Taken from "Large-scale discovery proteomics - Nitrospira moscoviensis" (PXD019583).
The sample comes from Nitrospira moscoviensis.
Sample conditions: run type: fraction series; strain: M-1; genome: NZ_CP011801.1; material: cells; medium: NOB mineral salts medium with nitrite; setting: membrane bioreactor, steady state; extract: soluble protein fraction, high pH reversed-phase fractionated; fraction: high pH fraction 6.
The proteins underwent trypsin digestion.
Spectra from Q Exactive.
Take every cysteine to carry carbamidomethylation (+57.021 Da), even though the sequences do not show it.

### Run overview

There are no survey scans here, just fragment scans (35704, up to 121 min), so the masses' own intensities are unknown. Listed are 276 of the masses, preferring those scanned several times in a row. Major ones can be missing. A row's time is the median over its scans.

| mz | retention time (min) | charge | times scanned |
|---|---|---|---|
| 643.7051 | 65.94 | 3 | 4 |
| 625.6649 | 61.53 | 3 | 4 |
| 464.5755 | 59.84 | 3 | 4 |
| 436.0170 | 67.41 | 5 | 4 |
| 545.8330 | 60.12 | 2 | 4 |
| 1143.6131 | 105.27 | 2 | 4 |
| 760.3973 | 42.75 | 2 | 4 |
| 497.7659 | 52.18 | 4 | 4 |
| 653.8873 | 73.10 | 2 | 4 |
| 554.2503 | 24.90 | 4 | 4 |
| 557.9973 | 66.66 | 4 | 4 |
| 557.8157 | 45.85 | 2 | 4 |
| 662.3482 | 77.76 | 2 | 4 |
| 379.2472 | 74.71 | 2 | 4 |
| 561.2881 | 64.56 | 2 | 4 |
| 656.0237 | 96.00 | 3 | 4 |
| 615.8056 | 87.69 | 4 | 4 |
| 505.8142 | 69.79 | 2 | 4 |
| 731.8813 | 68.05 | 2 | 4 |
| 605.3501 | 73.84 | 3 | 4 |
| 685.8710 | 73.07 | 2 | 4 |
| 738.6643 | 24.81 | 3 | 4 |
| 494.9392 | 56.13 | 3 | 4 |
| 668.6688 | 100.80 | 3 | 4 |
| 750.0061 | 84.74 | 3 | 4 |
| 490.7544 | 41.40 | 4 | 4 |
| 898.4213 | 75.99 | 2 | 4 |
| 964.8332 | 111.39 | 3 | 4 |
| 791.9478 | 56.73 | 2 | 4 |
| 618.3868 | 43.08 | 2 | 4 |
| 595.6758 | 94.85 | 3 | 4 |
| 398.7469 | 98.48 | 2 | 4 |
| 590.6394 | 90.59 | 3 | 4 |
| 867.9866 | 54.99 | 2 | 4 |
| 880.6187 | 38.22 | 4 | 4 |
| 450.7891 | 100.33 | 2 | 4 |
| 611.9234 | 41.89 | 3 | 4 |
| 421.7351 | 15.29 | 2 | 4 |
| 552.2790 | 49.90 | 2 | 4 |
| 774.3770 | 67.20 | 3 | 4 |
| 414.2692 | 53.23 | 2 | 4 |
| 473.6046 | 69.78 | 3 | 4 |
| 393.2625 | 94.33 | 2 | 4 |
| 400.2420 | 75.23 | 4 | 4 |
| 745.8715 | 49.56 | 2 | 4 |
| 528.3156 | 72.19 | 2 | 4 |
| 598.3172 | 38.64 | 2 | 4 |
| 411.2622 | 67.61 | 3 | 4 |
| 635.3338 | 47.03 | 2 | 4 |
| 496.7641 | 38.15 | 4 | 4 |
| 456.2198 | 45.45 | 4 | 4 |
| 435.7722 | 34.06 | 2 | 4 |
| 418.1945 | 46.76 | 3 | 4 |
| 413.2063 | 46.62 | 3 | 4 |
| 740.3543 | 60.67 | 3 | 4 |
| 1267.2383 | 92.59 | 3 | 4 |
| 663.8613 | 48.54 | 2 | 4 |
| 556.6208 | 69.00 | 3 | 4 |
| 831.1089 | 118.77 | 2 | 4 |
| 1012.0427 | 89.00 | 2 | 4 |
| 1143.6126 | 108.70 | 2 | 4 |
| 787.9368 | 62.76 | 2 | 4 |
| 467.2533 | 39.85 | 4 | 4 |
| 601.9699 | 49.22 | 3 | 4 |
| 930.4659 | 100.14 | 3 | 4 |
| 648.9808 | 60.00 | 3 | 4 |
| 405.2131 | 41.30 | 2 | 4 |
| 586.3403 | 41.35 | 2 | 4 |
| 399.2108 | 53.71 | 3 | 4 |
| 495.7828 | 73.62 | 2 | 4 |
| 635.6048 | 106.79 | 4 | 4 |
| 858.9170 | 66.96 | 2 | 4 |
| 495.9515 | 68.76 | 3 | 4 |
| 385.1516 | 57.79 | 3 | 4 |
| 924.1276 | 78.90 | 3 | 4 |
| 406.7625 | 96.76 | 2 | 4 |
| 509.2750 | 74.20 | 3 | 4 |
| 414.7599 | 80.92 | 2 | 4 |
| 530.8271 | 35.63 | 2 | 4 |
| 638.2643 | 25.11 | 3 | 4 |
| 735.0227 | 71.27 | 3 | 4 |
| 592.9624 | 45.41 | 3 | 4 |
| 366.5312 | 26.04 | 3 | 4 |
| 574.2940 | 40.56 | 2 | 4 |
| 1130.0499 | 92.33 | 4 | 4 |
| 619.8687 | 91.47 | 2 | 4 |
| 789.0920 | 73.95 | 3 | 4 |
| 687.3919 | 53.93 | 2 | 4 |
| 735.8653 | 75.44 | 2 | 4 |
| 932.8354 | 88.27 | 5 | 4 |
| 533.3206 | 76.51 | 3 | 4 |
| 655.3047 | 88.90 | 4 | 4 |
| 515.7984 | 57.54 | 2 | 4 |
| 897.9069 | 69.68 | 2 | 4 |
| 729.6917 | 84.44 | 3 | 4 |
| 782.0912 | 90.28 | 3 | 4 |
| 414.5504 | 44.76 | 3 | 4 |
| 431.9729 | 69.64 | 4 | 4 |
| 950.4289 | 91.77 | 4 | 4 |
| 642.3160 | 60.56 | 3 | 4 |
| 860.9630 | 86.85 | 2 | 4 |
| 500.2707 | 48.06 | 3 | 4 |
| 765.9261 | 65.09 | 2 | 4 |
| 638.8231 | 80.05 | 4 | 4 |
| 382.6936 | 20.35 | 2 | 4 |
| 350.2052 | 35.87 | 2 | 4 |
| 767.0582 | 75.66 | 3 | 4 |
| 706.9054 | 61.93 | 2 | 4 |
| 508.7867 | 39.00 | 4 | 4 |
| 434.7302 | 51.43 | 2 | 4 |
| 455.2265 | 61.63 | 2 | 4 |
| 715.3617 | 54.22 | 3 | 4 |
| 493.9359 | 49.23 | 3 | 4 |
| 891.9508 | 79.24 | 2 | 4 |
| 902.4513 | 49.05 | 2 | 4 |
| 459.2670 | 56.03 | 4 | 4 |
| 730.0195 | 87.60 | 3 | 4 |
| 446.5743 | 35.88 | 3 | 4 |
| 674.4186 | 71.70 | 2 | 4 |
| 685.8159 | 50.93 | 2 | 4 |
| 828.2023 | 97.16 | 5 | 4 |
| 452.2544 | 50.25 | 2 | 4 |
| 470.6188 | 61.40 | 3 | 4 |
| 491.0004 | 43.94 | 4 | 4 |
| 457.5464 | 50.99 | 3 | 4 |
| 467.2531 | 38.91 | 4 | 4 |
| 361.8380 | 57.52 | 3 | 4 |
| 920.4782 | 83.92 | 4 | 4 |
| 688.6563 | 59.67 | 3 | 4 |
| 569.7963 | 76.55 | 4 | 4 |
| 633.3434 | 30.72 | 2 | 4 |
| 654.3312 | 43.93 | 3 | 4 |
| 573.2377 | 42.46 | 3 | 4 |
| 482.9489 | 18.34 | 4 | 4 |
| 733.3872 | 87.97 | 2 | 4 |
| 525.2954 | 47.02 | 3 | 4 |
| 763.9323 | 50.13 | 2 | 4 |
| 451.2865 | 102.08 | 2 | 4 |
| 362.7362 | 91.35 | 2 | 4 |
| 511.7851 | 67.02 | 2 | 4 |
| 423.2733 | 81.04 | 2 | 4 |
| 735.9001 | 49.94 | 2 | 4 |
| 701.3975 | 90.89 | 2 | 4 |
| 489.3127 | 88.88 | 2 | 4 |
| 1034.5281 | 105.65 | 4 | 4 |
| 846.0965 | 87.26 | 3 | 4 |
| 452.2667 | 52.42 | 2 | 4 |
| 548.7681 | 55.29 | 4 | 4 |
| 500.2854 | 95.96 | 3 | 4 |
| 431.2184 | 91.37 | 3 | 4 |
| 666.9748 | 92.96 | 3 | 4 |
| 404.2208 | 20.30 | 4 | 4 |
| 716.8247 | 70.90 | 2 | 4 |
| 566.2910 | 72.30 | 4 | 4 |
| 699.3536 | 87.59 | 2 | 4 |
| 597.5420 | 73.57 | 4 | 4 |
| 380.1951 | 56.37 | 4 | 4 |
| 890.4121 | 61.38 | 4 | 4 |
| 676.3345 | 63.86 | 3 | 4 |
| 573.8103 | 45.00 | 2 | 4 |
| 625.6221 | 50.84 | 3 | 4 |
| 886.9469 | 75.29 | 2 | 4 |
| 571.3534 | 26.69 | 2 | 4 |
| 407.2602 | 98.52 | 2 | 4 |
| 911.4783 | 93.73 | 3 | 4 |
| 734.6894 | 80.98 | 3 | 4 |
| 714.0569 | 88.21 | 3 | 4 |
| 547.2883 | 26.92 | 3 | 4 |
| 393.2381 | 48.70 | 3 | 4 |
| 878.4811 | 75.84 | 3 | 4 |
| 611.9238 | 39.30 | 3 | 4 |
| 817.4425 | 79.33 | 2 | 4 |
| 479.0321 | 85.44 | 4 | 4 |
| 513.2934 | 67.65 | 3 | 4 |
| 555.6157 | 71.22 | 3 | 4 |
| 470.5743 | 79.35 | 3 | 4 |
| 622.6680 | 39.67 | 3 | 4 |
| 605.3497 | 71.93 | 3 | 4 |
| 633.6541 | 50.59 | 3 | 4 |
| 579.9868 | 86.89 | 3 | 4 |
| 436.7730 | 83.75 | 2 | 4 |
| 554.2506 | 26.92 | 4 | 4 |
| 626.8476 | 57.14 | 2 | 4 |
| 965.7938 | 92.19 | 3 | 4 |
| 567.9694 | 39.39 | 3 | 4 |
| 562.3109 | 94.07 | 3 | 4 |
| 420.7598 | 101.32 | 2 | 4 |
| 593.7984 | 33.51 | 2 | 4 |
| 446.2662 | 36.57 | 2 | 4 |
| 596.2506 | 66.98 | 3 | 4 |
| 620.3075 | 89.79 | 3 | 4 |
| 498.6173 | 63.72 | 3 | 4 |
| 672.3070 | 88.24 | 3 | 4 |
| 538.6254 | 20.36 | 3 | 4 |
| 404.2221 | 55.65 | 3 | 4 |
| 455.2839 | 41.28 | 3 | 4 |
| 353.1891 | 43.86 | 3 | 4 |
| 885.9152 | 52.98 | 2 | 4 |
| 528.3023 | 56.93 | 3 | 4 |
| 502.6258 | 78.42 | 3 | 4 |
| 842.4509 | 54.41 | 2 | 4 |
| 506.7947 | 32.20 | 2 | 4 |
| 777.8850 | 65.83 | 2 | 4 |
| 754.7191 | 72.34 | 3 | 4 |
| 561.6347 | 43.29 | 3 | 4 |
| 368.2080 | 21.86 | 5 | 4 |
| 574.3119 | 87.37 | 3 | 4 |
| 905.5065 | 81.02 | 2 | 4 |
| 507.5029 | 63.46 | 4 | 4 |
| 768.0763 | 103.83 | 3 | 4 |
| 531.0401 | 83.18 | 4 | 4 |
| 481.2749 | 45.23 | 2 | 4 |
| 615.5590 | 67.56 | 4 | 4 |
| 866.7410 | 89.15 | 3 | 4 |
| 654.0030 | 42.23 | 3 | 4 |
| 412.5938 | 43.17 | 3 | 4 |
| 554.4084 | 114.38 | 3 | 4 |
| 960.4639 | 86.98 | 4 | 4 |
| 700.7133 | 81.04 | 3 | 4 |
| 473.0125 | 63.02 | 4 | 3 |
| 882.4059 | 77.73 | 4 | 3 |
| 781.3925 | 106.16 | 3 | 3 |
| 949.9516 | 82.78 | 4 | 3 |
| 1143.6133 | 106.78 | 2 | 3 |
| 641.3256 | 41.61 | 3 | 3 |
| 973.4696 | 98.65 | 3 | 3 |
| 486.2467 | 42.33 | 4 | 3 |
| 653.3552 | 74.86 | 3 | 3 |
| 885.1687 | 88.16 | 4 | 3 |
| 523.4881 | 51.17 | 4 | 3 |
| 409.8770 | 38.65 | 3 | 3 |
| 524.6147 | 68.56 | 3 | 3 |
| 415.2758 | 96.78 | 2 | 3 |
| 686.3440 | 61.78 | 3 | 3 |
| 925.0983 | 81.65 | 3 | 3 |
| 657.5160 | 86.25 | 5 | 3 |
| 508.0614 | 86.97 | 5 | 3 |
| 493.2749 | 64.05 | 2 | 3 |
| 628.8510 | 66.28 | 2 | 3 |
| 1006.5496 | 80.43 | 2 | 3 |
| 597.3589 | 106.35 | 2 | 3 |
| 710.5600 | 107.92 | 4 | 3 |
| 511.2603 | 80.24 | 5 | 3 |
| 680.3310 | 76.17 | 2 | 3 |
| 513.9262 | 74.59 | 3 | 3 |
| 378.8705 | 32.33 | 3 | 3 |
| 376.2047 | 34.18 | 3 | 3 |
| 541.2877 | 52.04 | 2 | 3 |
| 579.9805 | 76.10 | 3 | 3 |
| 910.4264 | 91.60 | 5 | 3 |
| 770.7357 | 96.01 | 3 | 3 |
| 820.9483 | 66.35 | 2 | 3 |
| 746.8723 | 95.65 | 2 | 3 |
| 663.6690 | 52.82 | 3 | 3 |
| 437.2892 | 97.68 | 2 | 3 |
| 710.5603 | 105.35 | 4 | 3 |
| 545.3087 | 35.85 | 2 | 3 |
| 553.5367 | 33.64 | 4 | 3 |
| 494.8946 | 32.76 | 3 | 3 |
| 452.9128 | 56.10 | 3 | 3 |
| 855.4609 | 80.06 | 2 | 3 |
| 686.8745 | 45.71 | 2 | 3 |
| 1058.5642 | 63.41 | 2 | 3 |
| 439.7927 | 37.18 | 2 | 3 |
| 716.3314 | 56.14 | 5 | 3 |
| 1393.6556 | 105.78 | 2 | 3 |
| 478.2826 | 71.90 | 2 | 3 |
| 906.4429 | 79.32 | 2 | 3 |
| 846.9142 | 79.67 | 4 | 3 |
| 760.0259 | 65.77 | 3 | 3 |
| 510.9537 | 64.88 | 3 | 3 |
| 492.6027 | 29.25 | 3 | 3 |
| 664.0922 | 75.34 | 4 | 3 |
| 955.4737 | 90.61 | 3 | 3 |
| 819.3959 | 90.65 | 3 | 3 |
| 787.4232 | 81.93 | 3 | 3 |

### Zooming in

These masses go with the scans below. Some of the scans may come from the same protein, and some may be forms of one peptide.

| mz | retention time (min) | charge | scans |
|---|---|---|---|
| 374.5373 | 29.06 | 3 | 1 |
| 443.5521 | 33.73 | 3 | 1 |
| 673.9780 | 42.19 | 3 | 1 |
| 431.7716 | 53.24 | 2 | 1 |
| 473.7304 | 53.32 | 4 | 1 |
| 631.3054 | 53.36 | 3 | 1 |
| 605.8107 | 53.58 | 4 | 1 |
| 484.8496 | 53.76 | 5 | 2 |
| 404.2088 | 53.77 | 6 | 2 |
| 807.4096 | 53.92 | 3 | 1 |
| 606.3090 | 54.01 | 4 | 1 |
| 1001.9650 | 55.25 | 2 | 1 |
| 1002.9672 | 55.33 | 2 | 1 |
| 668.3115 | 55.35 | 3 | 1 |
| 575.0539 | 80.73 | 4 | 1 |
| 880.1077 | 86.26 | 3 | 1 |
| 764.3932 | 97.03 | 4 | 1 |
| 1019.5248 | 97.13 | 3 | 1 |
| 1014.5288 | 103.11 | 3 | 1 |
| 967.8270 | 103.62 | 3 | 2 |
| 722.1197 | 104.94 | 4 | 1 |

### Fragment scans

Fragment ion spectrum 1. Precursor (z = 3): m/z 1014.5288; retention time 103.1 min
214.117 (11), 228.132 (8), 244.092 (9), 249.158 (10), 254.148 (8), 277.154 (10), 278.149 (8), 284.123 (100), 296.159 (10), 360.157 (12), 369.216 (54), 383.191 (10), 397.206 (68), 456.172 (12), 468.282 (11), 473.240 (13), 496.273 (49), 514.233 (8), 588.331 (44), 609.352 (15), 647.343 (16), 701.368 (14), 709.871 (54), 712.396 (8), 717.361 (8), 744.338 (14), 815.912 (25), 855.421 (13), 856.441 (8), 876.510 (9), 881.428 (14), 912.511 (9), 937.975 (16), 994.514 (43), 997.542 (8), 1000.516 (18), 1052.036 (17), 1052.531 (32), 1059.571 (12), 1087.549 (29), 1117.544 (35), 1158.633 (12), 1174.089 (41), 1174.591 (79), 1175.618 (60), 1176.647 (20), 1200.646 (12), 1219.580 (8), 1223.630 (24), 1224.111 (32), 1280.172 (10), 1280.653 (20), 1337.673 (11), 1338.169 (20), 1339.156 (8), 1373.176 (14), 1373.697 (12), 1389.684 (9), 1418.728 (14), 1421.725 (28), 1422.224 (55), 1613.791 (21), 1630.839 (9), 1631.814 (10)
Peptide candidates:
1. AKPADLVIMDILMPDQDGLESIMTLRR	0.99
Protein: Signal transduction response regulator, receiver domain (NITMOv2_0172, A0A0K2G7M4)
Explained peaks:
284.123  int(PAD)
1174.591  b22-H2O^2+
397.206  int(PADL)
1422.224  y25^2+ iso1
709.871  y12^2+
496.273  int(PADLV)
588.331  y10^2+
994.514  y17^2+
1174.089  y20^2+
1117.544  y19^2+
1052.531  y18^2+ iso1
1421.725  y25^2+
815.912  y14^2+
1223.630  y21^2+
1613.791  y14-NH3
1338.169  y23^2+ iso1
1052.036  y18^2+
937.975  y16^2+
701.368  y12-NH3^2+
1373.176  y24^2+
1418.728  y12
881.428  y15^2+
473.240  int(IMDI)
1158.633  y10-NH3
360.157  int(IMD)
456.172  int(PDQD)
1337.673  y23^2+
1280.172  y22^2+
876.510  y7
1630.839  y14

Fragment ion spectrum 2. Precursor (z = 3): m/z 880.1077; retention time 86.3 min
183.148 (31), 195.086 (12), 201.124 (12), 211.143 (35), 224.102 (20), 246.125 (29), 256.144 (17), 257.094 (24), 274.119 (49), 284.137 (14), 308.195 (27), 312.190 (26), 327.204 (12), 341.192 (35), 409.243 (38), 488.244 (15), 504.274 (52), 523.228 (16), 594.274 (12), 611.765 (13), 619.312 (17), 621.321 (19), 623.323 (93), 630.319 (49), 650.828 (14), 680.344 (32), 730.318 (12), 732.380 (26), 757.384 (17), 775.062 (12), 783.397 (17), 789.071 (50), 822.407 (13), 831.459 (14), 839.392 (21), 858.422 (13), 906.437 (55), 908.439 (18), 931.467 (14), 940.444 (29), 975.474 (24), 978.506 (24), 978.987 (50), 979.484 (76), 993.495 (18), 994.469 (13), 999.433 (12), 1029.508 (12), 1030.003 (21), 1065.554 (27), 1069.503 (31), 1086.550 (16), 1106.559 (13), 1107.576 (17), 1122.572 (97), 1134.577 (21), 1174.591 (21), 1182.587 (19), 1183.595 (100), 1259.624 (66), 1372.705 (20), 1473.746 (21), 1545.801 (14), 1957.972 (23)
Peptide candidates:
1. LCPPLTPDEAATLHGSFVLDTVER	0.99
Protein: Glycosyltransferase (NITMOv2_4084, A0A0K2GIN6)
Explained peaks:
1122.572  y10
979.484  y18^2+ iso1
1259.624  y11
504.274  y4
789.071  y22^3+
978.987  y18^2+
274.119  b2
630.319  y11^2+
409.243  int(PPLT)
246.125  a2
1065.554  y9
308.195  int(PPL)
732.380  y6
312.190  int(PLT)
978.506  y8
1134.577  y21^2+
1174.591  y22-NH3^2+
1473.746  y13
1030.003  y19^2+ iso1
1372.705  y12
621.321  y11-H2O^2+
619.312  y5
831.459  y7
1029.508  y19^2+

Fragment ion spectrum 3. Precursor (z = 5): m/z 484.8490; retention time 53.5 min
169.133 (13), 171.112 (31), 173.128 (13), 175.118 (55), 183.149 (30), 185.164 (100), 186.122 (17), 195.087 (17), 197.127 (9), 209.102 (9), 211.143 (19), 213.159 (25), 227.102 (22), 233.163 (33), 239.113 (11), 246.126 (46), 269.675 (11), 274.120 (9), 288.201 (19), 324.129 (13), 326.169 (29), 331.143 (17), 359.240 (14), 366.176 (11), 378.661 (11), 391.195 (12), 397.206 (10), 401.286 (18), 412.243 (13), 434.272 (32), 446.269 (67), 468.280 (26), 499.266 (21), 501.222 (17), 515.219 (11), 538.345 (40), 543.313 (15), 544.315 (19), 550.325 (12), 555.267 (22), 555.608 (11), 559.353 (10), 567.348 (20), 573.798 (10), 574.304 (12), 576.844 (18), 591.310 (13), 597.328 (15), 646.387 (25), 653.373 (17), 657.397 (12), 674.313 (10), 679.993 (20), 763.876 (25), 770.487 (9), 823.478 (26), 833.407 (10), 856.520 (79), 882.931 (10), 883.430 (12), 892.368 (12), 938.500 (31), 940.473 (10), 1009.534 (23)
Peptide candidates:
1. LVAVCLTHGHADHADGLDHLLR	0.99
Protein: Putative Hydrolase with N-terminal DNA-binding domain (NITMOv2_4601, A0A0K2GJ50)
Explained peaks:
185.164  a2
175.118  y1
538.345  y4
938.500  y8
823.478  y7
763.876  y14^2+
213.159  b2
1009.534  y9
555.267  y15^3+
679.993  y18^3+
288.201  y2
401.286  y3
331.143  int(AVC)
653.373  y5
324.129  int(HAD)
412.243  y7^2+
883.430  y16^2+ iso1
574.304  y10^2+ iso1
269.675  y4^2+
366.176  int(LDH)
573.798  y10^2+
882.931  y16^2+
Further peaks fit a co-eluting peptide: KLPEVAGAQGKPLSISALR, charge 4, m/z 484.54; its peaks: y3 359.240, y4 446.269, b4 468.280, y5 559.353, b5 567.348, y6 646.387, y8 856.520

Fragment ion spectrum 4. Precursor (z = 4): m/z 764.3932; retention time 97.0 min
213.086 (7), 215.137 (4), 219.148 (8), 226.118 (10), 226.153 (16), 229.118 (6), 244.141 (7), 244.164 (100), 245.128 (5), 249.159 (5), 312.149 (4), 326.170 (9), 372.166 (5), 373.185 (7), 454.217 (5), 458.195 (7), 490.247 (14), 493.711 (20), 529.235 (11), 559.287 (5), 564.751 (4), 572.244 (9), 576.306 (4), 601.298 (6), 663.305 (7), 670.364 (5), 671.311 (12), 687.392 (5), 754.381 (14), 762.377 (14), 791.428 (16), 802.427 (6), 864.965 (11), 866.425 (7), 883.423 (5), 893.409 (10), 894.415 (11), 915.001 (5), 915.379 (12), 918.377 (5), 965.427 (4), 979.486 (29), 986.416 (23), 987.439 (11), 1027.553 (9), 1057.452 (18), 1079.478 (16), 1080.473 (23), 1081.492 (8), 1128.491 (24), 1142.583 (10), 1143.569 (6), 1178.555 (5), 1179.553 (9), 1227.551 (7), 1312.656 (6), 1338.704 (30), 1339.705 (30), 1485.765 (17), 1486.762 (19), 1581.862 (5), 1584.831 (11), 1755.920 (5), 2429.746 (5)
Peptide candidates:
1. YAHAEVEDAAAVVFPVDDVFRPLIADPK	0.90
Protein: DUF1207 domain-containing protein (NITMOv2_3970, A0A0K2GHL1)
Explained peaks:
244.164  y2
1128.491  b11
986.416  b9
493.711  b9^2+
1057.452  b10
791.428  y14^2+
226.153  y2-H2O
671.311  b6
915.379  b8
529.235  b10^2+
864.965  y15^2+
572.244  b5
458.195  b8^2+
1227.551  b12
213.086  int(DP)
229.118  int(EV)
1581.862  y14
372.166  b3
245.128  int(FP)
564.751  b11^2+

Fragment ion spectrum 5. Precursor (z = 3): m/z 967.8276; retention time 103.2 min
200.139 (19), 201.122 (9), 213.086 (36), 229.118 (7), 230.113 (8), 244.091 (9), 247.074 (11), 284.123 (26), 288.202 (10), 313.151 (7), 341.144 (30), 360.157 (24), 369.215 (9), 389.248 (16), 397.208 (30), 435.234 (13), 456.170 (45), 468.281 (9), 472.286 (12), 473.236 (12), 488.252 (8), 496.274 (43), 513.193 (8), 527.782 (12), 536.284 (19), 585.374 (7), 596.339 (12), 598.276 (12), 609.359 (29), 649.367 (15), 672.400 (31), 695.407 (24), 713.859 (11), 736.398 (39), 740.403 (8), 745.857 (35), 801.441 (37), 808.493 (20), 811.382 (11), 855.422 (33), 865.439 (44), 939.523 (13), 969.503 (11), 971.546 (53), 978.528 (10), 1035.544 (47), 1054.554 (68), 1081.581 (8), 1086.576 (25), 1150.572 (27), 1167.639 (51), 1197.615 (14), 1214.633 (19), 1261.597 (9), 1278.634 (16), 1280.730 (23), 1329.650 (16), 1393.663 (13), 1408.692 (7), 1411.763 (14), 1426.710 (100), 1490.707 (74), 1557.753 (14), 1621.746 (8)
Relative to scan 1, the neutral mass is about 140.10 Da lighter. Moved by the same mass, divided by the ion's charge: that scan's y7 to 736.398 (y6 here), y12 to 1278.634 (y11 here), y14 to 1490.707 (y13 here), y14^2+ to 745.857 (y13^2+ here), y15^2+ to 811.382 (y14^2+ here).
Peptide candidates:
1. AKPADLVIMDILMPDQDGLESIM(+15.99)TLR	0.99
Protein: Signal transduction response regulator, receiver domain (NITMOv2_0172, A0A0K2G7M4)
Explained peaks:
1426.710  y13-CH4SO
1490.707  y13
1054.554  b10
971.546  y9-CH4SO
1167.639  b11
1035.544  y9
456.170  int(PDQD)
865.439  y7
496.274  int(PADLV)
736.398  y6
801.441  y7-CH4SO
213.086  int(PD)
745.857  y13^2+
672.400  y6-CH4SO
397.208  int(PADL)
341.144  int(PDQ)
609.359  int(PADLVI)
1150.572  y10
284.123  int(PAD)
1086.576  y10-CH4SO
360.157  int(IMD)
695.407  b7
1280.730  b12
808.493  b8
536.284  y4
200.139  b2
1214.633  y11-CH4SO
1278.634  y11
389.248  y3
649.367  y5
1411.763  b13
1557.753  y14-CH4SO
939.523  b9
1393.663  y12
596.339  b6
527.782  b10^2+
472.286  y4-CH4SO
247.074  int(MD)
811.382  y14^2+
713.859  y13-CH4SO^2+
288.202  y2
978.528  y8
244.091  int(DQ)
201.122  int(SI)
1261.597  y11-NH3
513.193  int(PDQDG)
1621.746  y14
585.374  y5-CH4SO
229.118  int(DL)

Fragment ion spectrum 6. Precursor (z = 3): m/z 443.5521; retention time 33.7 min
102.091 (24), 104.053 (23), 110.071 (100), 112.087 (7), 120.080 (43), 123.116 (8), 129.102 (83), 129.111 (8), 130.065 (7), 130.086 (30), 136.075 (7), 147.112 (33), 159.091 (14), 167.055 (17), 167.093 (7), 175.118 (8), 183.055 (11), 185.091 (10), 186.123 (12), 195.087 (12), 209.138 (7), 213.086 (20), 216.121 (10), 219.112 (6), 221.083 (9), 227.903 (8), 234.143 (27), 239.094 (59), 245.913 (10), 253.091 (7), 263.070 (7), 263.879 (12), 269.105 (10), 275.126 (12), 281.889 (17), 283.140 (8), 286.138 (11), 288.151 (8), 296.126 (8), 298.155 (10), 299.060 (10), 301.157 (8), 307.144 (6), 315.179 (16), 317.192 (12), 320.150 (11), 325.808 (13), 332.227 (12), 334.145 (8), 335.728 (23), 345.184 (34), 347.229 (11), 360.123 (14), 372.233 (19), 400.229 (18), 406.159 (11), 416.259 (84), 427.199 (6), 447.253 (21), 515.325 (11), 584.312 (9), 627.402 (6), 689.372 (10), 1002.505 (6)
Peptide candidates:
1. MHHSFDNLLSK	0.95
Protein: Glycosyltransferase (NITMOv2_4084, A0A0K2GIN6)
Explained peaks:
110.071  imm. H
129.102  y1-H2O
120.080  imm. F
147.112  y1
130.086  y1-NH3
234.143  y2
104.053  imm. M
406.159  b3
347.229  y3
269.105  b2
689.372  y6

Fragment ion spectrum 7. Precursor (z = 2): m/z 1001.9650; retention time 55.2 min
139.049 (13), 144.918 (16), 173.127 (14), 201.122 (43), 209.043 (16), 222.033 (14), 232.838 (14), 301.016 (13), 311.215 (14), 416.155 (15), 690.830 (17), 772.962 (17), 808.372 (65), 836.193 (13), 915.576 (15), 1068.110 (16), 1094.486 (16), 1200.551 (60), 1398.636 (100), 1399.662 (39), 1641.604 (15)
Peptide candidates:
1. TVLCMPTPGHTPGGVCYR	0.60
Protein: Putative Hydrolase with N-terminal DNA-binding domain (NITMOv2_4601, A0A0K2GJ50), if the peptide is right
Explained peaks:
1398.636  y13
808.372  y7
1200.551  y11
201.122  b2
690.830  y13-H2O^2+
173.127  a2

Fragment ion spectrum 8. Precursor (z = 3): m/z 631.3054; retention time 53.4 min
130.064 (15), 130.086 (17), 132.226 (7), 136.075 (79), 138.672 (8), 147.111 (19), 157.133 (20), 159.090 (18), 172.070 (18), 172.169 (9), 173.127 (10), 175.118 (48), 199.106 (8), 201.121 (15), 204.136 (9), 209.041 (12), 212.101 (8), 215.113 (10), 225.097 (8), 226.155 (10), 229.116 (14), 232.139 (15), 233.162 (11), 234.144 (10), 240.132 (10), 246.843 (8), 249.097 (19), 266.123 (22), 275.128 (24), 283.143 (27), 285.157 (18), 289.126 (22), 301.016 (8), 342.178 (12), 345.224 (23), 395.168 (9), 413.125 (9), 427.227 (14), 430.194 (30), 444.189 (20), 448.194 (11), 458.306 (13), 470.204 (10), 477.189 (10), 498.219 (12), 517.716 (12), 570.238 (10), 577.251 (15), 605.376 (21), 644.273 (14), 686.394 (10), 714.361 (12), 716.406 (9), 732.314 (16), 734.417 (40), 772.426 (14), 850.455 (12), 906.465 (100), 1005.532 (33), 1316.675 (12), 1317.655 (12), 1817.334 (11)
Peptide candidates:
1. YFHQSSHVGDEFLLGR	0.99
Protein: DUF1207 domain-containing protein (NITMOv2_3970, A0A0K2GHL1)
Explained peaks:
906.465  y8
136.075  imm. Y
175.118  y1
734.417  y6
1005.532  y9
283.143  a2
345.224  y3
266.123  int(HQ)
605.376  y5
444.189  b7^2+
732.314  b6-H2O
232.139  y2
644.273  b11^2+
458.306  y4
448.194  b3
215.113  y2-NH3
716.406  y6-H2O
225.097  int(SH)

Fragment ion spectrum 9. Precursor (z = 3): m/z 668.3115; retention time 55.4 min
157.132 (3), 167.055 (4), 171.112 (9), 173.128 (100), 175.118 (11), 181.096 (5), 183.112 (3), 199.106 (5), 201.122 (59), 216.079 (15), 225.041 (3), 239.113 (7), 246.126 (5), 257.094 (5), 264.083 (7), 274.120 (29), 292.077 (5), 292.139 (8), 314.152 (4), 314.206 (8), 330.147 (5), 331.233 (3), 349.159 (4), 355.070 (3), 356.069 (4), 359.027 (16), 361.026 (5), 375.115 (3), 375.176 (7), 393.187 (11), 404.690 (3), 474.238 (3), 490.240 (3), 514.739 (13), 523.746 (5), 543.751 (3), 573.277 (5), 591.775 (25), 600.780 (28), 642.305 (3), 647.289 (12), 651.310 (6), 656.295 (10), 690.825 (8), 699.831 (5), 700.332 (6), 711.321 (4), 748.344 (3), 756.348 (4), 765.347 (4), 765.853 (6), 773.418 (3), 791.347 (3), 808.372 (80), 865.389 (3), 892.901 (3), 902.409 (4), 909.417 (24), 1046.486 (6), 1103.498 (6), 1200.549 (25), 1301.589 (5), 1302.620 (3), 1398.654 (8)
Peptide candidates:
1. TVLCMPTPGHTPGGVCYR	0.99
Protein: Putative Hydrolase with N-terminal DNA-binding domain (NITMOv2_4601, A0A0K2GJ50)
Explained peaks:
173.128  a2
808.372  y7
201.122  b2
274.120  int(LC)
600.780  y11^2+
1200.549  y11
591.775  y11-H2O^2+
909.417  y8
514.739  y9-H2O^2+
175.118  y1
393.187  int(TPGH)
171.112  int(PT-CO)
690.825  y13-H2O^2+
292.139  int(PGH)
314.206  b3
1398.654  y13
264.083  int(CM-CO)
239.113  int(HT)
1046.486  y9
765.853  y14^2+ iso1
651.310  y12^2+
700.332  y13^2+ iso1
1103.498  y10
523.746  y9^2+
199.106  int(PT)
292.077  int(CM)
246.126  int(LC-CO)
181.096  int(PT-H2O)
330.147  int(MPT)
1301.589  y12
699.831  y13^2+
765.347  y14^2+
711.321  y6
756.348  y14-H2O^2+
474.238  b4
642.305  y12-H2O^2+
183.112  b2-H2O
490.240  int(PTPGH)
404.690  y7^2+
892.901  y16-H2O^2+
791.347  y7-NH3

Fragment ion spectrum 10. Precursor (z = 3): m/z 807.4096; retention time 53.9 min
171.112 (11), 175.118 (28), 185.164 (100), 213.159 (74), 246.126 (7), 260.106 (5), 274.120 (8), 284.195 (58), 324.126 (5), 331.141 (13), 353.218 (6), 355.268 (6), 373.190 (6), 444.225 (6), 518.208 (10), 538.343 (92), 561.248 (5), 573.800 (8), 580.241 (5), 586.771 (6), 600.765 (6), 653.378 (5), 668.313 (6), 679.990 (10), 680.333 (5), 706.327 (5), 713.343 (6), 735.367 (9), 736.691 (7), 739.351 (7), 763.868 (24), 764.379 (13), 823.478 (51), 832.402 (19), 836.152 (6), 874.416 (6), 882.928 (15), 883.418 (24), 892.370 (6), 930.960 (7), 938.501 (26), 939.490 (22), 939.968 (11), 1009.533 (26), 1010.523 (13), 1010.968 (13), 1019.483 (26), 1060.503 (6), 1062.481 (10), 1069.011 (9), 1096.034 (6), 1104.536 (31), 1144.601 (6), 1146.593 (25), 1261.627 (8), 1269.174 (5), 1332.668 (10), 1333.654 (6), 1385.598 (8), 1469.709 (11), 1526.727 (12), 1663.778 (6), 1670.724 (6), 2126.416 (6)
The same neutral mass as scan 3, in a different charge state and at about the same time. Recurring here: scan 3's y4, y5, y7, y8, y9, y10^2+, y14^2+ and y16^2+.
Peptide candidates:
1. LVAVCLTHGHADHADGLDHLLR	0.99
Protein: Putative Hydrolase with N-terminal DNA-binding domain (NITMOv2_4601, A0A0K2GJ50)
Explained peaks:
185.164  a2
538.343  y4
213.159  b2
284.195  b3
823.478  y7
1104.536  y20^2+
175.118  y1
938.501  y8
1019.483  y18^2+
1009.533  y9
1146.593  y10
763.868  y14^2+
832.402  y15^2+
882.928  y16^2+
331.141  int(AVC)
1010.968  y18-NH3^2+
1526.727  y14
1469.709  y13
171.112  int(VA)
1332.668  y12
1069.011  y19^2+
735.367  y13^2+
274.120  int(CL)
1261.627  y11
573.800  y10^2+
736.691  y20^3+
246.126  int(CL-CO)
930.960  y17-NH3^2+
874.416  y16-NH3^2+
373.190  int(VCL)
1096.034  y20-NH3^2+
444.225  int(AVCL)
1060.503  y19-NH3^2+
1663.778  y15
260.106  int(VC)
324.126  int(HAD)
653.378  y5

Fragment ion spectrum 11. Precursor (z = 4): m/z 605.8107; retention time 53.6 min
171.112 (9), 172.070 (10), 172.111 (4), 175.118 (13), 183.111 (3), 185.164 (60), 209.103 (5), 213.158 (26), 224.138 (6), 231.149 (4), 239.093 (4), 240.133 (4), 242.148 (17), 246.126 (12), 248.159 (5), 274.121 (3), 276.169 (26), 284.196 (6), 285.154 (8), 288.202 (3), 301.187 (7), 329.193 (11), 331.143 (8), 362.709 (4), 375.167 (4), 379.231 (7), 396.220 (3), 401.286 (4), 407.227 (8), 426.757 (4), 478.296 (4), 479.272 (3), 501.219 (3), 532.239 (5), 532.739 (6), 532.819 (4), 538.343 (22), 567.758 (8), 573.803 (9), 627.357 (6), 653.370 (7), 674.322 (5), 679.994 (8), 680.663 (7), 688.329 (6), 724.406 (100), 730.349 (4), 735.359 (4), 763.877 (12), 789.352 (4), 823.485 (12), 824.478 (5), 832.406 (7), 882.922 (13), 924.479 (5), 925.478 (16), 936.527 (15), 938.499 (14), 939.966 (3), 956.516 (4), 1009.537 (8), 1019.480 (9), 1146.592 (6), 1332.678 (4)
The same neutral mass as scan 3, in a different charge state and at about the same time. Shared peaks include that scan's y5, y7, y8, y9, y10^2+, y14^2+, y16^2+ and y18^3+.
Peptide candidates:
1. LVAVCLTHGHADHADGLDHLLR	0.99
Protein: Putative Hydrolase with N-terminal DNA-binding domain (NITMOv2_4601, A0A0K2GJ50)
Explained peaks:
185.164  a2
213.158  b2
538.343  y4
938.499  y8
175.118  y1
882.922  y16^2+
763.877  y14^2+
823.485  y7
1019.480  y18^2+
573.803  y10^2+
1009.537  y9
679.994  y18^3+
331.143  int(AVC)
832.406  y15^2+
653.370  y5
1146.592  y10
284.196  b3
735.359  y13^2+
375.167  int(CLT)
401.286  y3
1332.678  y12
288.202  y2

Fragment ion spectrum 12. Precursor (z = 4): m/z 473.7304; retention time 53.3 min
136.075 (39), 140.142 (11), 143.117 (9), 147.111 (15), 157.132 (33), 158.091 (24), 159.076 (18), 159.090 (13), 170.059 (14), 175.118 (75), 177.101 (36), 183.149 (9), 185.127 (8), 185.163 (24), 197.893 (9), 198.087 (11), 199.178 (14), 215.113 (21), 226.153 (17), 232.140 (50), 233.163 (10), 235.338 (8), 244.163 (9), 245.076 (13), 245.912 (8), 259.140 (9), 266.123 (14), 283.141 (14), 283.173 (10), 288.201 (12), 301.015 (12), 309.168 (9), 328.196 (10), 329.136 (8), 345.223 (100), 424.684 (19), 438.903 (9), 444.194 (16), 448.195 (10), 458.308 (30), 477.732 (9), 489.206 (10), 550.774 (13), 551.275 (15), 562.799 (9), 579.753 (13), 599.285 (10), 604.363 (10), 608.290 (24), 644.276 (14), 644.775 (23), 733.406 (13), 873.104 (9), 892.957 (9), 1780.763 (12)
The same neutral mass as scan 8, in a different charge state and at about the same time. Shared peaks include that scan's b3, b7^2+, b11^2+, y1, y2, y3 and y4.
Peptide candidates:
1. YFHQSSHVGDEFLLGR	0.99
Protein: DUF1207 domain-containing protein (NITMOv2_3970, A0A0K2GHL1)
Explained peaks:
345.223  y3
175.118  y1
232.140  y2
136.075  imm. Y
458.308  y4
158.091  y1-NH3
215.113  y2-NH3
444.194  b7^2+
266.123  int(HQ)
644.276  b11^2+
283.141  a2
245.076  int(DE)
579.753  b10^2+
448.195  b3
328.196  y3-NH3
562.799  y10-H2O^2+

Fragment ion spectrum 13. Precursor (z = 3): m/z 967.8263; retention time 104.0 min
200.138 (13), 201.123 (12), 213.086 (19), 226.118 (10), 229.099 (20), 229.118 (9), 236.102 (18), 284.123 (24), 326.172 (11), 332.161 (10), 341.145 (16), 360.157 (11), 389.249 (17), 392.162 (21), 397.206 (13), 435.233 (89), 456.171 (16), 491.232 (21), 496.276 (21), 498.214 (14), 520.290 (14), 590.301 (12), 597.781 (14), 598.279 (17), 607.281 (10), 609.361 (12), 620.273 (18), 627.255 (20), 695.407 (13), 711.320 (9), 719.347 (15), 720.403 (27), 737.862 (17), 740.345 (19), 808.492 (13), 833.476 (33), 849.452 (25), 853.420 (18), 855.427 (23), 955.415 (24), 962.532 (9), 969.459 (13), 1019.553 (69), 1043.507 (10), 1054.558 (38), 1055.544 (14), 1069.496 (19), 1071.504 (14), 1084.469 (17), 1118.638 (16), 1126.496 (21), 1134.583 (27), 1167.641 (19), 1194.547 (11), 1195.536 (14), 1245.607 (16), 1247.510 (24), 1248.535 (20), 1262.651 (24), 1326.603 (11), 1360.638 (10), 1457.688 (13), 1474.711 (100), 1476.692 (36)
Same precursor as scan 5. A modification may sit on another residue here, which would move the fragments between the two sites. Shared peaks include scan 5's b2, b7, b8, b10, b11 and y3.
Peptide candidates:
1. AKPADLVIMDILM(+15.99)PDQDGLESIMTLR	0.99
Protein: Signal transduction response regulator, receiver domain (NITMOv2_0172, A0A0K2G7M4)
Explained peaks:
1474.711  y13
1019.553  y9
1054.558  b10
1134.583  y10
720.403  y6
849.452  y7
284.123  int(PAD)
496.276  int(PADLV)
1167.641  b11
737.862  y13^2+
389.249  y3
456.171  int(PDQD)
341.145  int(PDQ)
1245.607  y11-NH3
520.290  y4
397.206  int(PADL)
695.407  b7
1457.688  y13-NH3
200.138  b2
808.492  b8
609.361  int(PADLVI)
360.157  int(IMD)
332.161  int(SIM)
1360.638  y12-NH3
962.532  y8

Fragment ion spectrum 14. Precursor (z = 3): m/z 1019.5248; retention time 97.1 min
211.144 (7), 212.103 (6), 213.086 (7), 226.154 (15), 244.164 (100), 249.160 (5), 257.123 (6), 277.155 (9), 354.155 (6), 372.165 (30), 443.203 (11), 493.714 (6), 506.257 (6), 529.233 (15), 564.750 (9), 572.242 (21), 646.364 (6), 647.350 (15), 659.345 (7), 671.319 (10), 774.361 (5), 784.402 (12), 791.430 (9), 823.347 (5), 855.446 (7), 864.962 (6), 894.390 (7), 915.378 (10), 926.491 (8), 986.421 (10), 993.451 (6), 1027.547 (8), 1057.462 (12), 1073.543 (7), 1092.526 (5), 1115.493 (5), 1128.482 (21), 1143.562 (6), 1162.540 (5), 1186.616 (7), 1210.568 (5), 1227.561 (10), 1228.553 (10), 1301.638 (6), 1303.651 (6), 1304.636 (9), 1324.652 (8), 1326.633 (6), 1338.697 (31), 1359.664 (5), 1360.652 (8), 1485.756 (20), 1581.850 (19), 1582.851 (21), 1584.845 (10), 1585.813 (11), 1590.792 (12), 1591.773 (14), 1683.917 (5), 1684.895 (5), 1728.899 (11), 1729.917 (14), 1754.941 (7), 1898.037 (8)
Peptide candidates:
1. YAHAEVEDAAAVVFPVDDVFRPLIADPK selected as M+2	0.90
Protein: DUF1207 domain-containing protein (NITMOv2_3970, A0A0K2GHL1)
Explained peaks:
244.164  y2
372.165  b3
1128.482  b11
1582.851  y14 iso1
572.242  b5
1581.850  y14
226.154  y2-H2O
529.233  b10^2+
1729.917  y15 iso1
1057.462  b10
443.203  b4
1728.899  y15
986.421  b9
915.378  b8
671.319  b6
1227.561  b12
564.750  b11^2+
1304.636  b24-NH3^2+
791.430  y14^2+
211.144  int(PL)
213.086  int(DP)
1326.633  b13
354.155  b3-H2O
493.714  b9^2+
864.962  y15^2+

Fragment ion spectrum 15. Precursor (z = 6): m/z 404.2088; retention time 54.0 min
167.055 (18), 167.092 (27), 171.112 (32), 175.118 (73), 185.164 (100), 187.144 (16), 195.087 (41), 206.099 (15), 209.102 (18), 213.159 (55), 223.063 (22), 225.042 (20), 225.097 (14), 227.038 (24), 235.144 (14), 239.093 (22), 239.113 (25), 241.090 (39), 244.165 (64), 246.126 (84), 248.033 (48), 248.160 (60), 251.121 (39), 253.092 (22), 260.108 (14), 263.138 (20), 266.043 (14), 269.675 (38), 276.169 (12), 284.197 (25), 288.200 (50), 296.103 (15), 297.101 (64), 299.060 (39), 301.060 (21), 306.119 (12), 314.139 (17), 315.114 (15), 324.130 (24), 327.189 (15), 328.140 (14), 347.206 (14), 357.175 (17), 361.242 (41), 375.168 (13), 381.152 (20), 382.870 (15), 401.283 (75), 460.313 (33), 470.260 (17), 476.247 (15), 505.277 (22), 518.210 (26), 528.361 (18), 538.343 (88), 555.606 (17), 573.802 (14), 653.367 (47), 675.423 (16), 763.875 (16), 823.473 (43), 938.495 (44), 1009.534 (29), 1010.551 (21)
Same neutral mass as scan 3, at another charge and at about the same time. Shared peaks include scan 3's y4, y4^2+, y5, y7, y8, y9, y10^2+ and y14^2+.
Peptide candidates:
1. LVAVCLTHGHADHADGLDHLLR	0.99
Protein: Putative Hydrolase with N-terminal DNA-binding domain (NITMOv2_4601, A0A0K2GJ50)
Explained peaks:
185.164  a2
538.343  y4
401.283  y3
175.118  y1
213.159  b2
288.200  y2
653.367  y5
938.495  y8
823.473  y7
269.675  y4^2+
1009.534  y9
284.197  b3
324.130  int(HAD)
505.277  y9^2+
381.152  int(GHAD)
357.175  int(ADGL)
763.875  y14^2+
476.247  b9^2+
327.189  y5^2+
382.870  y10^3+
573.802  y10^2+
375.168  int(CLT)

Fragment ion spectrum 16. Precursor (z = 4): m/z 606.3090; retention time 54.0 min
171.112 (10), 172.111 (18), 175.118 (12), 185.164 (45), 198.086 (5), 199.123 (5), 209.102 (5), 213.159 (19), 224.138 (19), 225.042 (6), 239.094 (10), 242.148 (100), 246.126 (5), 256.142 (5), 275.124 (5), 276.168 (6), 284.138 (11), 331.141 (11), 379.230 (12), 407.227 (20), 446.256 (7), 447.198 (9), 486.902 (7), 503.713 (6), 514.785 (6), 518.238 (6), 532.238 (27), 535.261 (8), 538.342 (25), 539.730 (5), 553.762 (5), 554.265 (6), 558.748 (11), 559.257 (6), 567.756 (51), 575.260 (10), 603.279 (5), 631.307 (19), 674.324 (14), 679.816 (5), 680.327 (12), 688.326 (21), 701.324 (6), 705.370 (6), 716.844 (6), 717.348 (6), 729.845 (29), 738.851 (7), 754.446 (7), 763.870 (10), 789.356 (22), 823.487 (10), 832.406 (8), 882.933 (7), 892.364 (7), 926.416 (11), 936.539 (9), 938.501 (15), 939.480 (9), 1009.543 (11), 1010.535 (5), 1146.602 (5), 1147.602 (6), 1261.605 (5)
Peptide candidates:
1. LVAVCLTHGHADHADGLDHLLR selected as M+2	0.99
Protein: Putative Hydrolase with N-terminal DNA-binding domain (NITMOv2_4601, A0A0K2GJ50)
Explained peaks:
185.164  a2
538.342  y4
631.307  y11^2+
213.159  b2
938.501  y8
175.118  y1
331.141  int(AVC)
1009.543  y9
763.870  y14^2+
823.487  y7
939.480  y17^2+
832.406  y15^2+
882.933  y16^2+
1147.602  y10 iso1
1146.602  y10
1261.605  y11

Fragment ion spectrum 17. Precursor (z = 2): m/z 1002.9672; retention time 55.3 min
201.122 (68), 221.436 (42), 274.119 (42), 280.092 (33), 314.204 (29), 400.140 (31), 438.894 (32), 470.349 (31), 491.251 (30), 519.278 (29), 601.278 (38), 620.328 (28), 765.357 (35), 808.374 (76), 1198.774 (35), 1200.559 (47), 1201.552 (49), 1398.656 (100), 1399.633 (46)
Peptide candidates:
1. TVLCMPTPGHTPGGVCYR selected as M+2	0.90
Protein: Putative Hydrolase with N-terminal DNA-binding domain (NITMOv2_4601, A0A0K2GJ50)
Explained peaks:
1398.656  y13
808.374  y7
201.122  b2
1201.552  y11 iso1
1200.559  y11
274.119  int(LC)
765.357  y14^2+
314.204  b3

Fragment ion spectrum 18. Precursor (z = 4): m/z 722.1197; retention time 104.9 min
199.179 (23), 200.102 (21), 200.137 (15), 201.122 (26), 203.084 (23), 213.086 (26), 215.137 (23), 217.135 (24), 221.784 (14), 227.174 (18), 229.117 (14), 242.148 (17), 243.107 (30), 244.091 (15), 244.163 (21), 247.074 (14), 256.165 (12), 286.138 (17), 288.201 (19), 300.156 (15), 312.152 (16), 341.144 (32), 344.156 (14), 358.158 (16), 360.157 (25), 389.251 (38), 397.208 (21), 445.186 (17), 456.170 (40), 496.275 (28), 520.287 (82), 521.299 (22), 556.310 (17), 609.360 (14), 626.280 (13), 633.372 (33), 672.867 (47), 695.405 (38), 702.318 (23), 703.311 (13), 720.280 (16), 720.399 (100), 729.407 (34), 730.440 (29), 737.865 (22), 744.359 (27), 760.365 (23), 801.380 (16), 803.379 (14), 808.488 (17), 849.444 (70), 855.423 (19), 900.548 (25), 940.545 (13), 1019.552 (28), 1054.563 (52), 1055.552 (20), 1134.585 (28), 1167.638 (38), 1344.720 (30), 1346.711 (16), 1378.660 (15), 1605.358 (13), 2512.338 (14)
Against scan 13, the neutral mass is about 16.01 Da lighter. The peaks in common include that scan's b11, y3, y4, y6, y7, y9, y10 and y13^2+.
Peptide candidates:
1. AKPADLVIMDILMPDQDGLESIMTLR	0.99
Protein: Signal transduction response regulator, receiver domain (NITMOv2_0172, A0A0K2G7M4)
Explained peaks:
720.399  y6
520.287  y4
849.444  y7
1054.563  b10
456.170  int(PDQD)
695.405  b7
1167.638  b11
389.251  y3
633.372  y5
341.144  int(PDQ)
1134.585  y10
496.275  int(PADLV)
1019.552  y9
360.157  int(IMD)
737.865  y13^2+
397.208  int(PADL)
288.201  y2
808.488  b8
286.138  int(DGL)
200.137  b2
300.156  int(ADL)
803.379  y14^2+
609.360  int(PADLVI)

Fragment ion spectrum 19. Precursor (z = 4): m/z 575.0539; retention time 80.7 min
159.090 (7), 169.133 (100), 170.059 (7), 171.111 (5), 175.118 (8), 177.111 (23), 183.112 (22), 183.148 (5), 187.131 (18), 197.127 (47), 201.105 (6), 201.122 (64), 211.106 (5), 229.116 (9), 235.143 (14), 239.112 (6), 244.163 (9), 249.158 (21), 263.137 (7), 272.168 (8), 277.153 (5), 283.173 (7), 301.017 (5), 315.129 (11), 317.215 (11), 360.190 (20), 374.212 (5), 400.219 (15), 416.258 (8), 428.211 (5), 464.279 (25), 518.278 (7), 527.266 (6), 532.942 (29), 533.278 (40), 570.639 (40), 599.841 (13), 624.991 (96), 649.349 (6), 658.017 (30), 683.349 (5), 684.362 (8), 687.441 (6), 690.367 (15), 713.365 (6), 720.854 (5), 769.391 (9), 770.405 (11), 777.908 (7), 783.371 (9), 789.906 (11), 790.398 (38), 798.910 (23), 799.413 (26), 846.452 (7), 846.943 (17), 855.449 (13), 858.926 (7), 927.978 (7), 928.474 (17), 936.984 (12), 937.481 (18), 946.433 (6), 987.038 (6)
Peptide candidates:
1. EVPVYLGPEDRDLLSWRPR	0.99
Protein: Putative Hydrolase with N-terminal DNA-binding domain (NITMOv2_4601, A0A0K2GJ50)
Explained peaks:
169.133  int(VP-CO)
624.991  y15^3+
201.122  a2
197.127  int(VP)
533.278  y13^3+ iso1
570.639  y14^3+
790.398  b14-NH3^2+
658.017  y16^3+
532.942  y13^3+
799.413  b14^2+ iso1
464.279  y7^2+
798.910  b14^2+
249.158  int(YL-CO)
360.190  int(PVY)
937.481  y15^2+ iso1
928.474  y15-NH3^2+
846.943  y14-NH3^2+
690.367  y17^3+
235.143  int(VY-CO)
599.841  y9^2+
855.449  b8
936.984  y15^2+
789.906  b14-H2O^2+
770.405  y12^2+
229.116  b2
175.118  y1
272.168  y2
684.362  y5-NH3
159.090  imm. W
927.978  y15-H2O^2+
263.137  int(VY)
846.452  y14-H2O^2+
527.266  int(SWRP)
713.365  y11-NH3^2+
277.153  int(YL)
211.106  b2-H2O
171.111  int(LG)

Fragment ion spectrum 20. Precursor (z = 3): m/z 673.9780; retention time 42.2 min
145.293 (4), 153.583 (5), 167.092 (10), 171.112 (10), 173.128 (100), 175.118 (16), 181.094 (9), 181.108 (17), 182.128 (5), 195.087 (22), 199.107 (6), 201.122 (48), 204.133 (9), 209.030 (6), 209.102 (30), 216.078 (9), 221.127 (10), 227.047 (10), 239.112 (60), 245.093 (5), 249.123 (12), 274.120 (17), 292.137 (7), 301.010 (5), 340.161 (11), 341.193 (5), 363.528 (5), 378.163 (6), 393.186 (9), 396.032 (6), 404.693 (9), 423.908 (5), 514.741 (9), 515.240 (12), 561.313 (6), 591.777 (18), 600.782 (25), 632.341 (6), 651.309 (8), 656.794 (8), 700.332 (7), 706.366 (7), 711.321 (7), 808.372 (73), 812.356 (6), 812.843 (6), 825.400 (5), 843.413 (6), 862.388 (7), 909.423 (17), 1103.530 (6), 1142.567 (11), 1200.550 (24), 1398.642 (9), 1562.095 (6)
Peptide candidates:
1. TVLCM(+15.99)PTPGHTPGGVCYR selected as M+1	0.90
Protein: Putative Hydrolase with N-terminal DNA-binding domain (NITMOv2_4601, A0A0K2GJ50)
Explained peaks:
173.128  a2
808.372  y7
239.112  int(HT)
201.122  b2
600.782  y11^2+
1200.550  y11
195.087  int(GH)
591.777  y11-H2O^2+
274.120  int(LC)
909.423  y8
175.118  y1
515.240  y9-H2O^2+ iso1
171.112  int(PT-CO)
167.092  int(GH-CO)
514.741  y9-H2O^2+
1398.642  y13
393.186  int(TPGH)
404.693  y7^2+
181.094  int(PT-H2O)
651.309  y12^2+
292.137  int(PGH)
711.321  y6
199.107  int(PT)
245.093  int(M(+15.99)P)

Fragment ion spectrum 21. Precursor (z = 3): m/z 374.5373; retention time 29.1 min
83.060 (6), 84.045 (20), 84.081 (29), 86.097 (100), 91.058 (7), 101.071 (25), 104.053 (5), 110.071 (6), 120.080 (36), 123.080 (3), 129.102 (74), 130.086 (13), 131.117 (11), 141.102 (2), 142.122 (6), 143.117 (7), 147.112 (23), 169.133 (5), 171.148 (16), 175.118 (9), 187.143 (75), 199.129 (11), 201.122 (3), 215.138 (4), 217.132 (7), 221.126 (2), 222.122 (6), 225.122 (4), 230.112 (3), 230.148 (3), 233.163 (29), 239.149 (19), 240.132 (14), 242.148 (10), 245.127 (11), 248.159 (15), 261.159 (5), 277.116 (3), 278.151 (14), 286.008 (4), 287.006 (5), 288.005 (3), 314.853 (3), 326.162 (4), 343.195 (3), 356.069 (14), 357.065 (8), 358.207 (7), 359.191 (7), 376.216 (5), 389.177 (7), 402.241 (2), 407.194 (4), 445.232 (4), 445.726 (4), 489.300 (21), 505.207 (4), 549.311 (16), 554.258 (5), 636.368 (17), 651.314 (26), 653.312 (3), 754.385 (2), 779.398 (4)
Peptide candidates:
1. TLQKPFEMK	0.99
Protein: Signal transduction response regulator, receiver domain (NITMOv2_0172, A0A0K2G7M4)
Explained peaks:
86.097  imm. L/I
187.143  a2
129.102  y1-H2O
120.080  imm. F
84.081  imm. K-NH3
651.314  y5
101.071  imm. Q
147.112  y1
84.045  imm. E-H2O
278.151  y2
130.086  y1-NH3
245.127  int(PF)
242.148  int(LQ)
217.132  int(PF-CO)
389.177  y3-H2O
358.207  b6^2+
104.053  imm. M
554.258  y4
445.232  y7-H2O^2+
407.194  y3
779.398  y6
505.207  int(PFEM)
326.162  y5^2+
215.138  b2
445.726  y7-NH3^2+
343.195  b3
277.116  int(FE)

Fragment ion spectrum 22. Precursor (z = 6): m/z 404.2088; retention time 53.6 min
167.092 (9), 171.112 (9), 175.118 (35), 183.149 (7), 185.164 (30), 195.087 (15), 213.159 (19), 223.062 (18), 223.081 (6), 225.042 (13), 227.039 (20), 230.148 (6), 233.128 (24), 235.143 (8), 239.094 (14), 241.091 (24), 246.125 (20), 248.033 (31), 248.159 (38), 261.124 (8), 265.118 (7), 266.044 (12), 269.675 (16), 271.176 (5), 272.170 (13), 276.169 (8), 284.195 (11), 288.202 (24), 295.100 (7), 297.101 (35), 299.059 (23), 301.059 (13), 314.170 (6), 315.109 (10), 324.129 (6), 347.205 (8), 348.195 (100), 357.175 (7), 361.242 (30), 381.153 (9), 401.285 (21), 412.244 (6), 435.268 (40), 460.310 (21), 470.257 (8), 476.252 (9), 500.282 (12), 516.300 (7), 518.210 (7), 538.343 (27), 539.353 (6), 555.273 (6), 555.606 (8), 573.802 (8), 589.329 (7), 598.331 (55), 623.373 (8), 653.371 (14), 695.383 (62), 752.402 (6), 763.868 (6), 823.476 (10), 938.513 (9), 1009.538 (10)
The same precursor as scan 15 and at about the same time. Shared peaks include that scan's y3, y4, y4^2+, y5, y7, y9, y10^2+ and y14^2+.
Peptide candidates:
1. LVAVCLTHGHADHADGLDHLLR	0.99
Protein: Putative Hydrolase with N-terminal DNA-binding domain (NITMOv2_4601, A0A0K2GJ50)
Explained peaks:
175.118  y1
185.164  a2
538.343  y4
288.202  y2
401.285  y3
213.159  b2
269.675  y4^2+
653.371  y5
284.195  b3
823.476  y7
1009.538  y9
476.252  b9^2+
381.153  int(GHAD)
555.606  y15^3+ iso1
573.802  y10^2+
357.175  int(ADGL)
763.868  y14^2+
412.244  y7^2+
324.129  int(HAD)
555.273  y15^3+
271.176  y2-NH3

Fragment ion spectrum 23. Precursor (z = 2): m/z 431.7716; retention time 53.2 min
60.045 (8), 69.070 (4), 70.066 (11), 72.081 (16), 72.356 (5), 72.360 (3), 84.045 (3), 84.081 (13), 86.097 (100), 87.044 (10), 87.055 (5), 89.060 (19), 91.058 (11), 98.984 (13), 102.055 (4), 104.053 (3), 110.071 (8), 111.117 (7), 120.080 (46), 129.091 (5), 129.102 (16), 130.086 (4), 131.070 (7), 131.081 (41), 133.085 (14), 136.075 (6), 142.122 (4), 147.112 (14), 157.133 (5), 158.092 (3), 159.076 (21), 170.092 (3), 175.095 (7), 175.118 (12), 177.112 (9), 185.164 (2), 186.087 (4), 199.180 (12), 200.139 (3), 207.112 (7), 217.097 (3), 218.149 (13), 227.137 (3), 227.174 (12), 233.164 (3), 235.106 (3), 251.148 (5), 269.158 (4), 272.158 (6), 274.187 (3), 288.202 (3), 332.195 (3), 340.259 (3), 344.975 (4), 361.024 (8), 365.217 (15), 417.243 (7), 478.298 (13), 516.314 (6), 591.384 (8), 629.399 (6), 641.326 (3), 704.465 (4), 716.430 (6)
Peptide candidates:
1. SALIIFAK	0.99
Protein: Glycosyltransferase (NITMOv2_4084, A0A0K2GIN6)
Explained peaks:
86.097  imm. L/I
120.080  imm. F
131.081  a2
159.076  b2
129.102  y1-H2O
365.217  y3
147.112  y1
218.149  y2
478.298  y4
84.081  imm. K-NH3
227.174  int(LI)
199.180  int(LI-CO)
60.045  a1
591.384  y5
272.158  b3
716.430  b7
130.086  y1-NH3
704.465  y6
340.259  int(LII)
200.139  y2-H2O
332.195  int(IFA)

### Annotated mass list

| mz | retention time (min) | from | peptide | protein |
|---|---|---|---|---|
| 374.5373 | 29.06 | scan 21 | TLQKPFEMK | Signal transduction response regulator, receiver domain (A0A0K2G7M4) |
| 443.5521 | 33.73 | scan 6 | MHHSFDNLLSK | Glycosyltransferase (A0A0K2GIN6) |
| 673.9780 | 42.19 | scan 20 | TVLCM(+15.99)PTPGHTPGGVCYR selected as M+1 | Putative Hydrolase with N-terminal DNA-binding domain (A0A0K2GJ50) |
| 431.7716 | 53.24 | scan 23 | SALIIFAK | Glycosyltransferase (A0A0K2GIN6) |
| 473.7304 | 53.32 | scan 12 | YFHQSSHVGDEFLLGR | DUF1207 domain-containing protein (A0A0K2GHL1) |
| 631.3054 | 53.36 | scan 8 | YFHQSSHVGDEFLLGR | DUF1207 domain-containing protein (A0A0K2GHL1) |
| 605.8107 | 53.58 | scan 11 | LVAVCLTHGHADHADGLDHLLR | Putative Hydrolase with N-terminal DNA-binding domain (A0A0K2GJ50) |
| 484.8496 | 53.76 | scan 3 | LVAVCLTHGHADHADGLDHLLR | Putative Hydrolase with N-terminal DNA-binding domain (A0A0K2GJ50) |
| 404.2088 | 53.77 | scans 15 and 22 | LVAVCLTHGHADHADGLDHLLR | Putative Hydrolase with N-terminal DNA-binding domain (A0A0K2GJ50) |
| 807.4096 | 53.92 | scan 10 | LVAVCLTHGHADHADGLDHLLR | Putative Hydrolase with N-terminal DNA-binding domain (A0A0K2GJ50) |
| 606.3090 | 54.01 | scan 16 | LVAVCLTHGHADHADGLDHLLR selected as M+2 | Putative Hydrolase with N-terminal DNA-binding domain (A0A0K2GJ50) |
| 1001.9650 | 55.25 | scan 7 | TVLCMPTPGHTPGGVCYR (uncertain) | Putative Hydrolase with N-terminal DNA-binding domain (A0A0K2GJ50), if the peptide is right |
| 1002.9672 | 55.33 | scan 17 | TVLCMPTPGHTPGGVCYR selected as M+2 | Putative Hydrolase with N-terminal DNA-binding domain (A0A0K2GJ50) |
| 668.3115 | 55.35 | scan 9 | TVLCMPTPGHTPGGVCYR | Putative Hydrolase with N-terminal DNA-binding domain (A0A0K2GJ50) |
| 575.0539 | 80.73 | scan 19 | EVPVYLGPEDRDLLSWRPR | Putative Hydrolase with N-terminal DNA-binding domain (A0A0K2GJ50) |
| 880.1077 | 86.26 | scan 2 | LCPPLTPDEAATLHGSFVLDTVER | Glycosyltransferase (A0A0K2GIN6) |
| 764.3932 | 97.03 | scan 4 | YAHAEVEDAAAVVFPVDDVFRPLIADPK | DUF1207 domain-containing protein (A0A0K2GHL1) |
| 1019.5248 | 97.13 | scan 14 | YAHAEVEDAAAVVFPVDDVFRPLIADPK selected as M+2 | DUF1207 domain-containing protein (A0A0K2GHL1) |
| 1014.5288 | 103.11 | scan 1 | AKPADLVIMDILMPDQDGLESIMTLRR | Signal transduction response regulator, receiver domain (A0A0K2G7M4) |
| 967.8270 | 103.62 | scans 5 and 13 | AKPADLVIMDILMPDQDGLESIM(+15.99)TLR | Signal transduction response regulator, receiver domain (A0A0K2G7M4) |
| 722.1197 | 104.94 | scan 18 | AKPADLVIMDILMPDQDGLESIMTLR | Signal transduction response regulator, receiver domain (A0A0K2G7M4) |

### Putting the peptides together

- Scans 1, 5, 13, 18 and 21: 3 peptides of Signal transduction response regulator, receiver domain (NITMOv2_0172, A0A0K2G7M4). These scans cover residues 43-69 and 103-111 of its 123 residues.
- Scans 2, 6 and 23: 3 peptides of Glycosyltransferase (NITMOv2_4084, A0A0K2GIN6). These scans cover residues 14-21, 32-55 and 105-115 of its 250 residues.
- Scans 3, 9, 10, 11, 15, 16, 17, 19, 20 and 22: 3 peptides of Putative Hydrolase with N-terminal DNA-binding domain (NITMOv2_4601, A0A0K2GJ50). These scans cover residues 130-151, 154-172 and 191-208 of its 280 residues. Scan 7 may belong here too.
- Scans 4, 8, 12 and 14: 2 peptides of DUF1207 domain-containing protein (NITMOv2_3970, A0A0K2GHL1). These scans cover residues 48-75 and 163-178 of its 318 residues.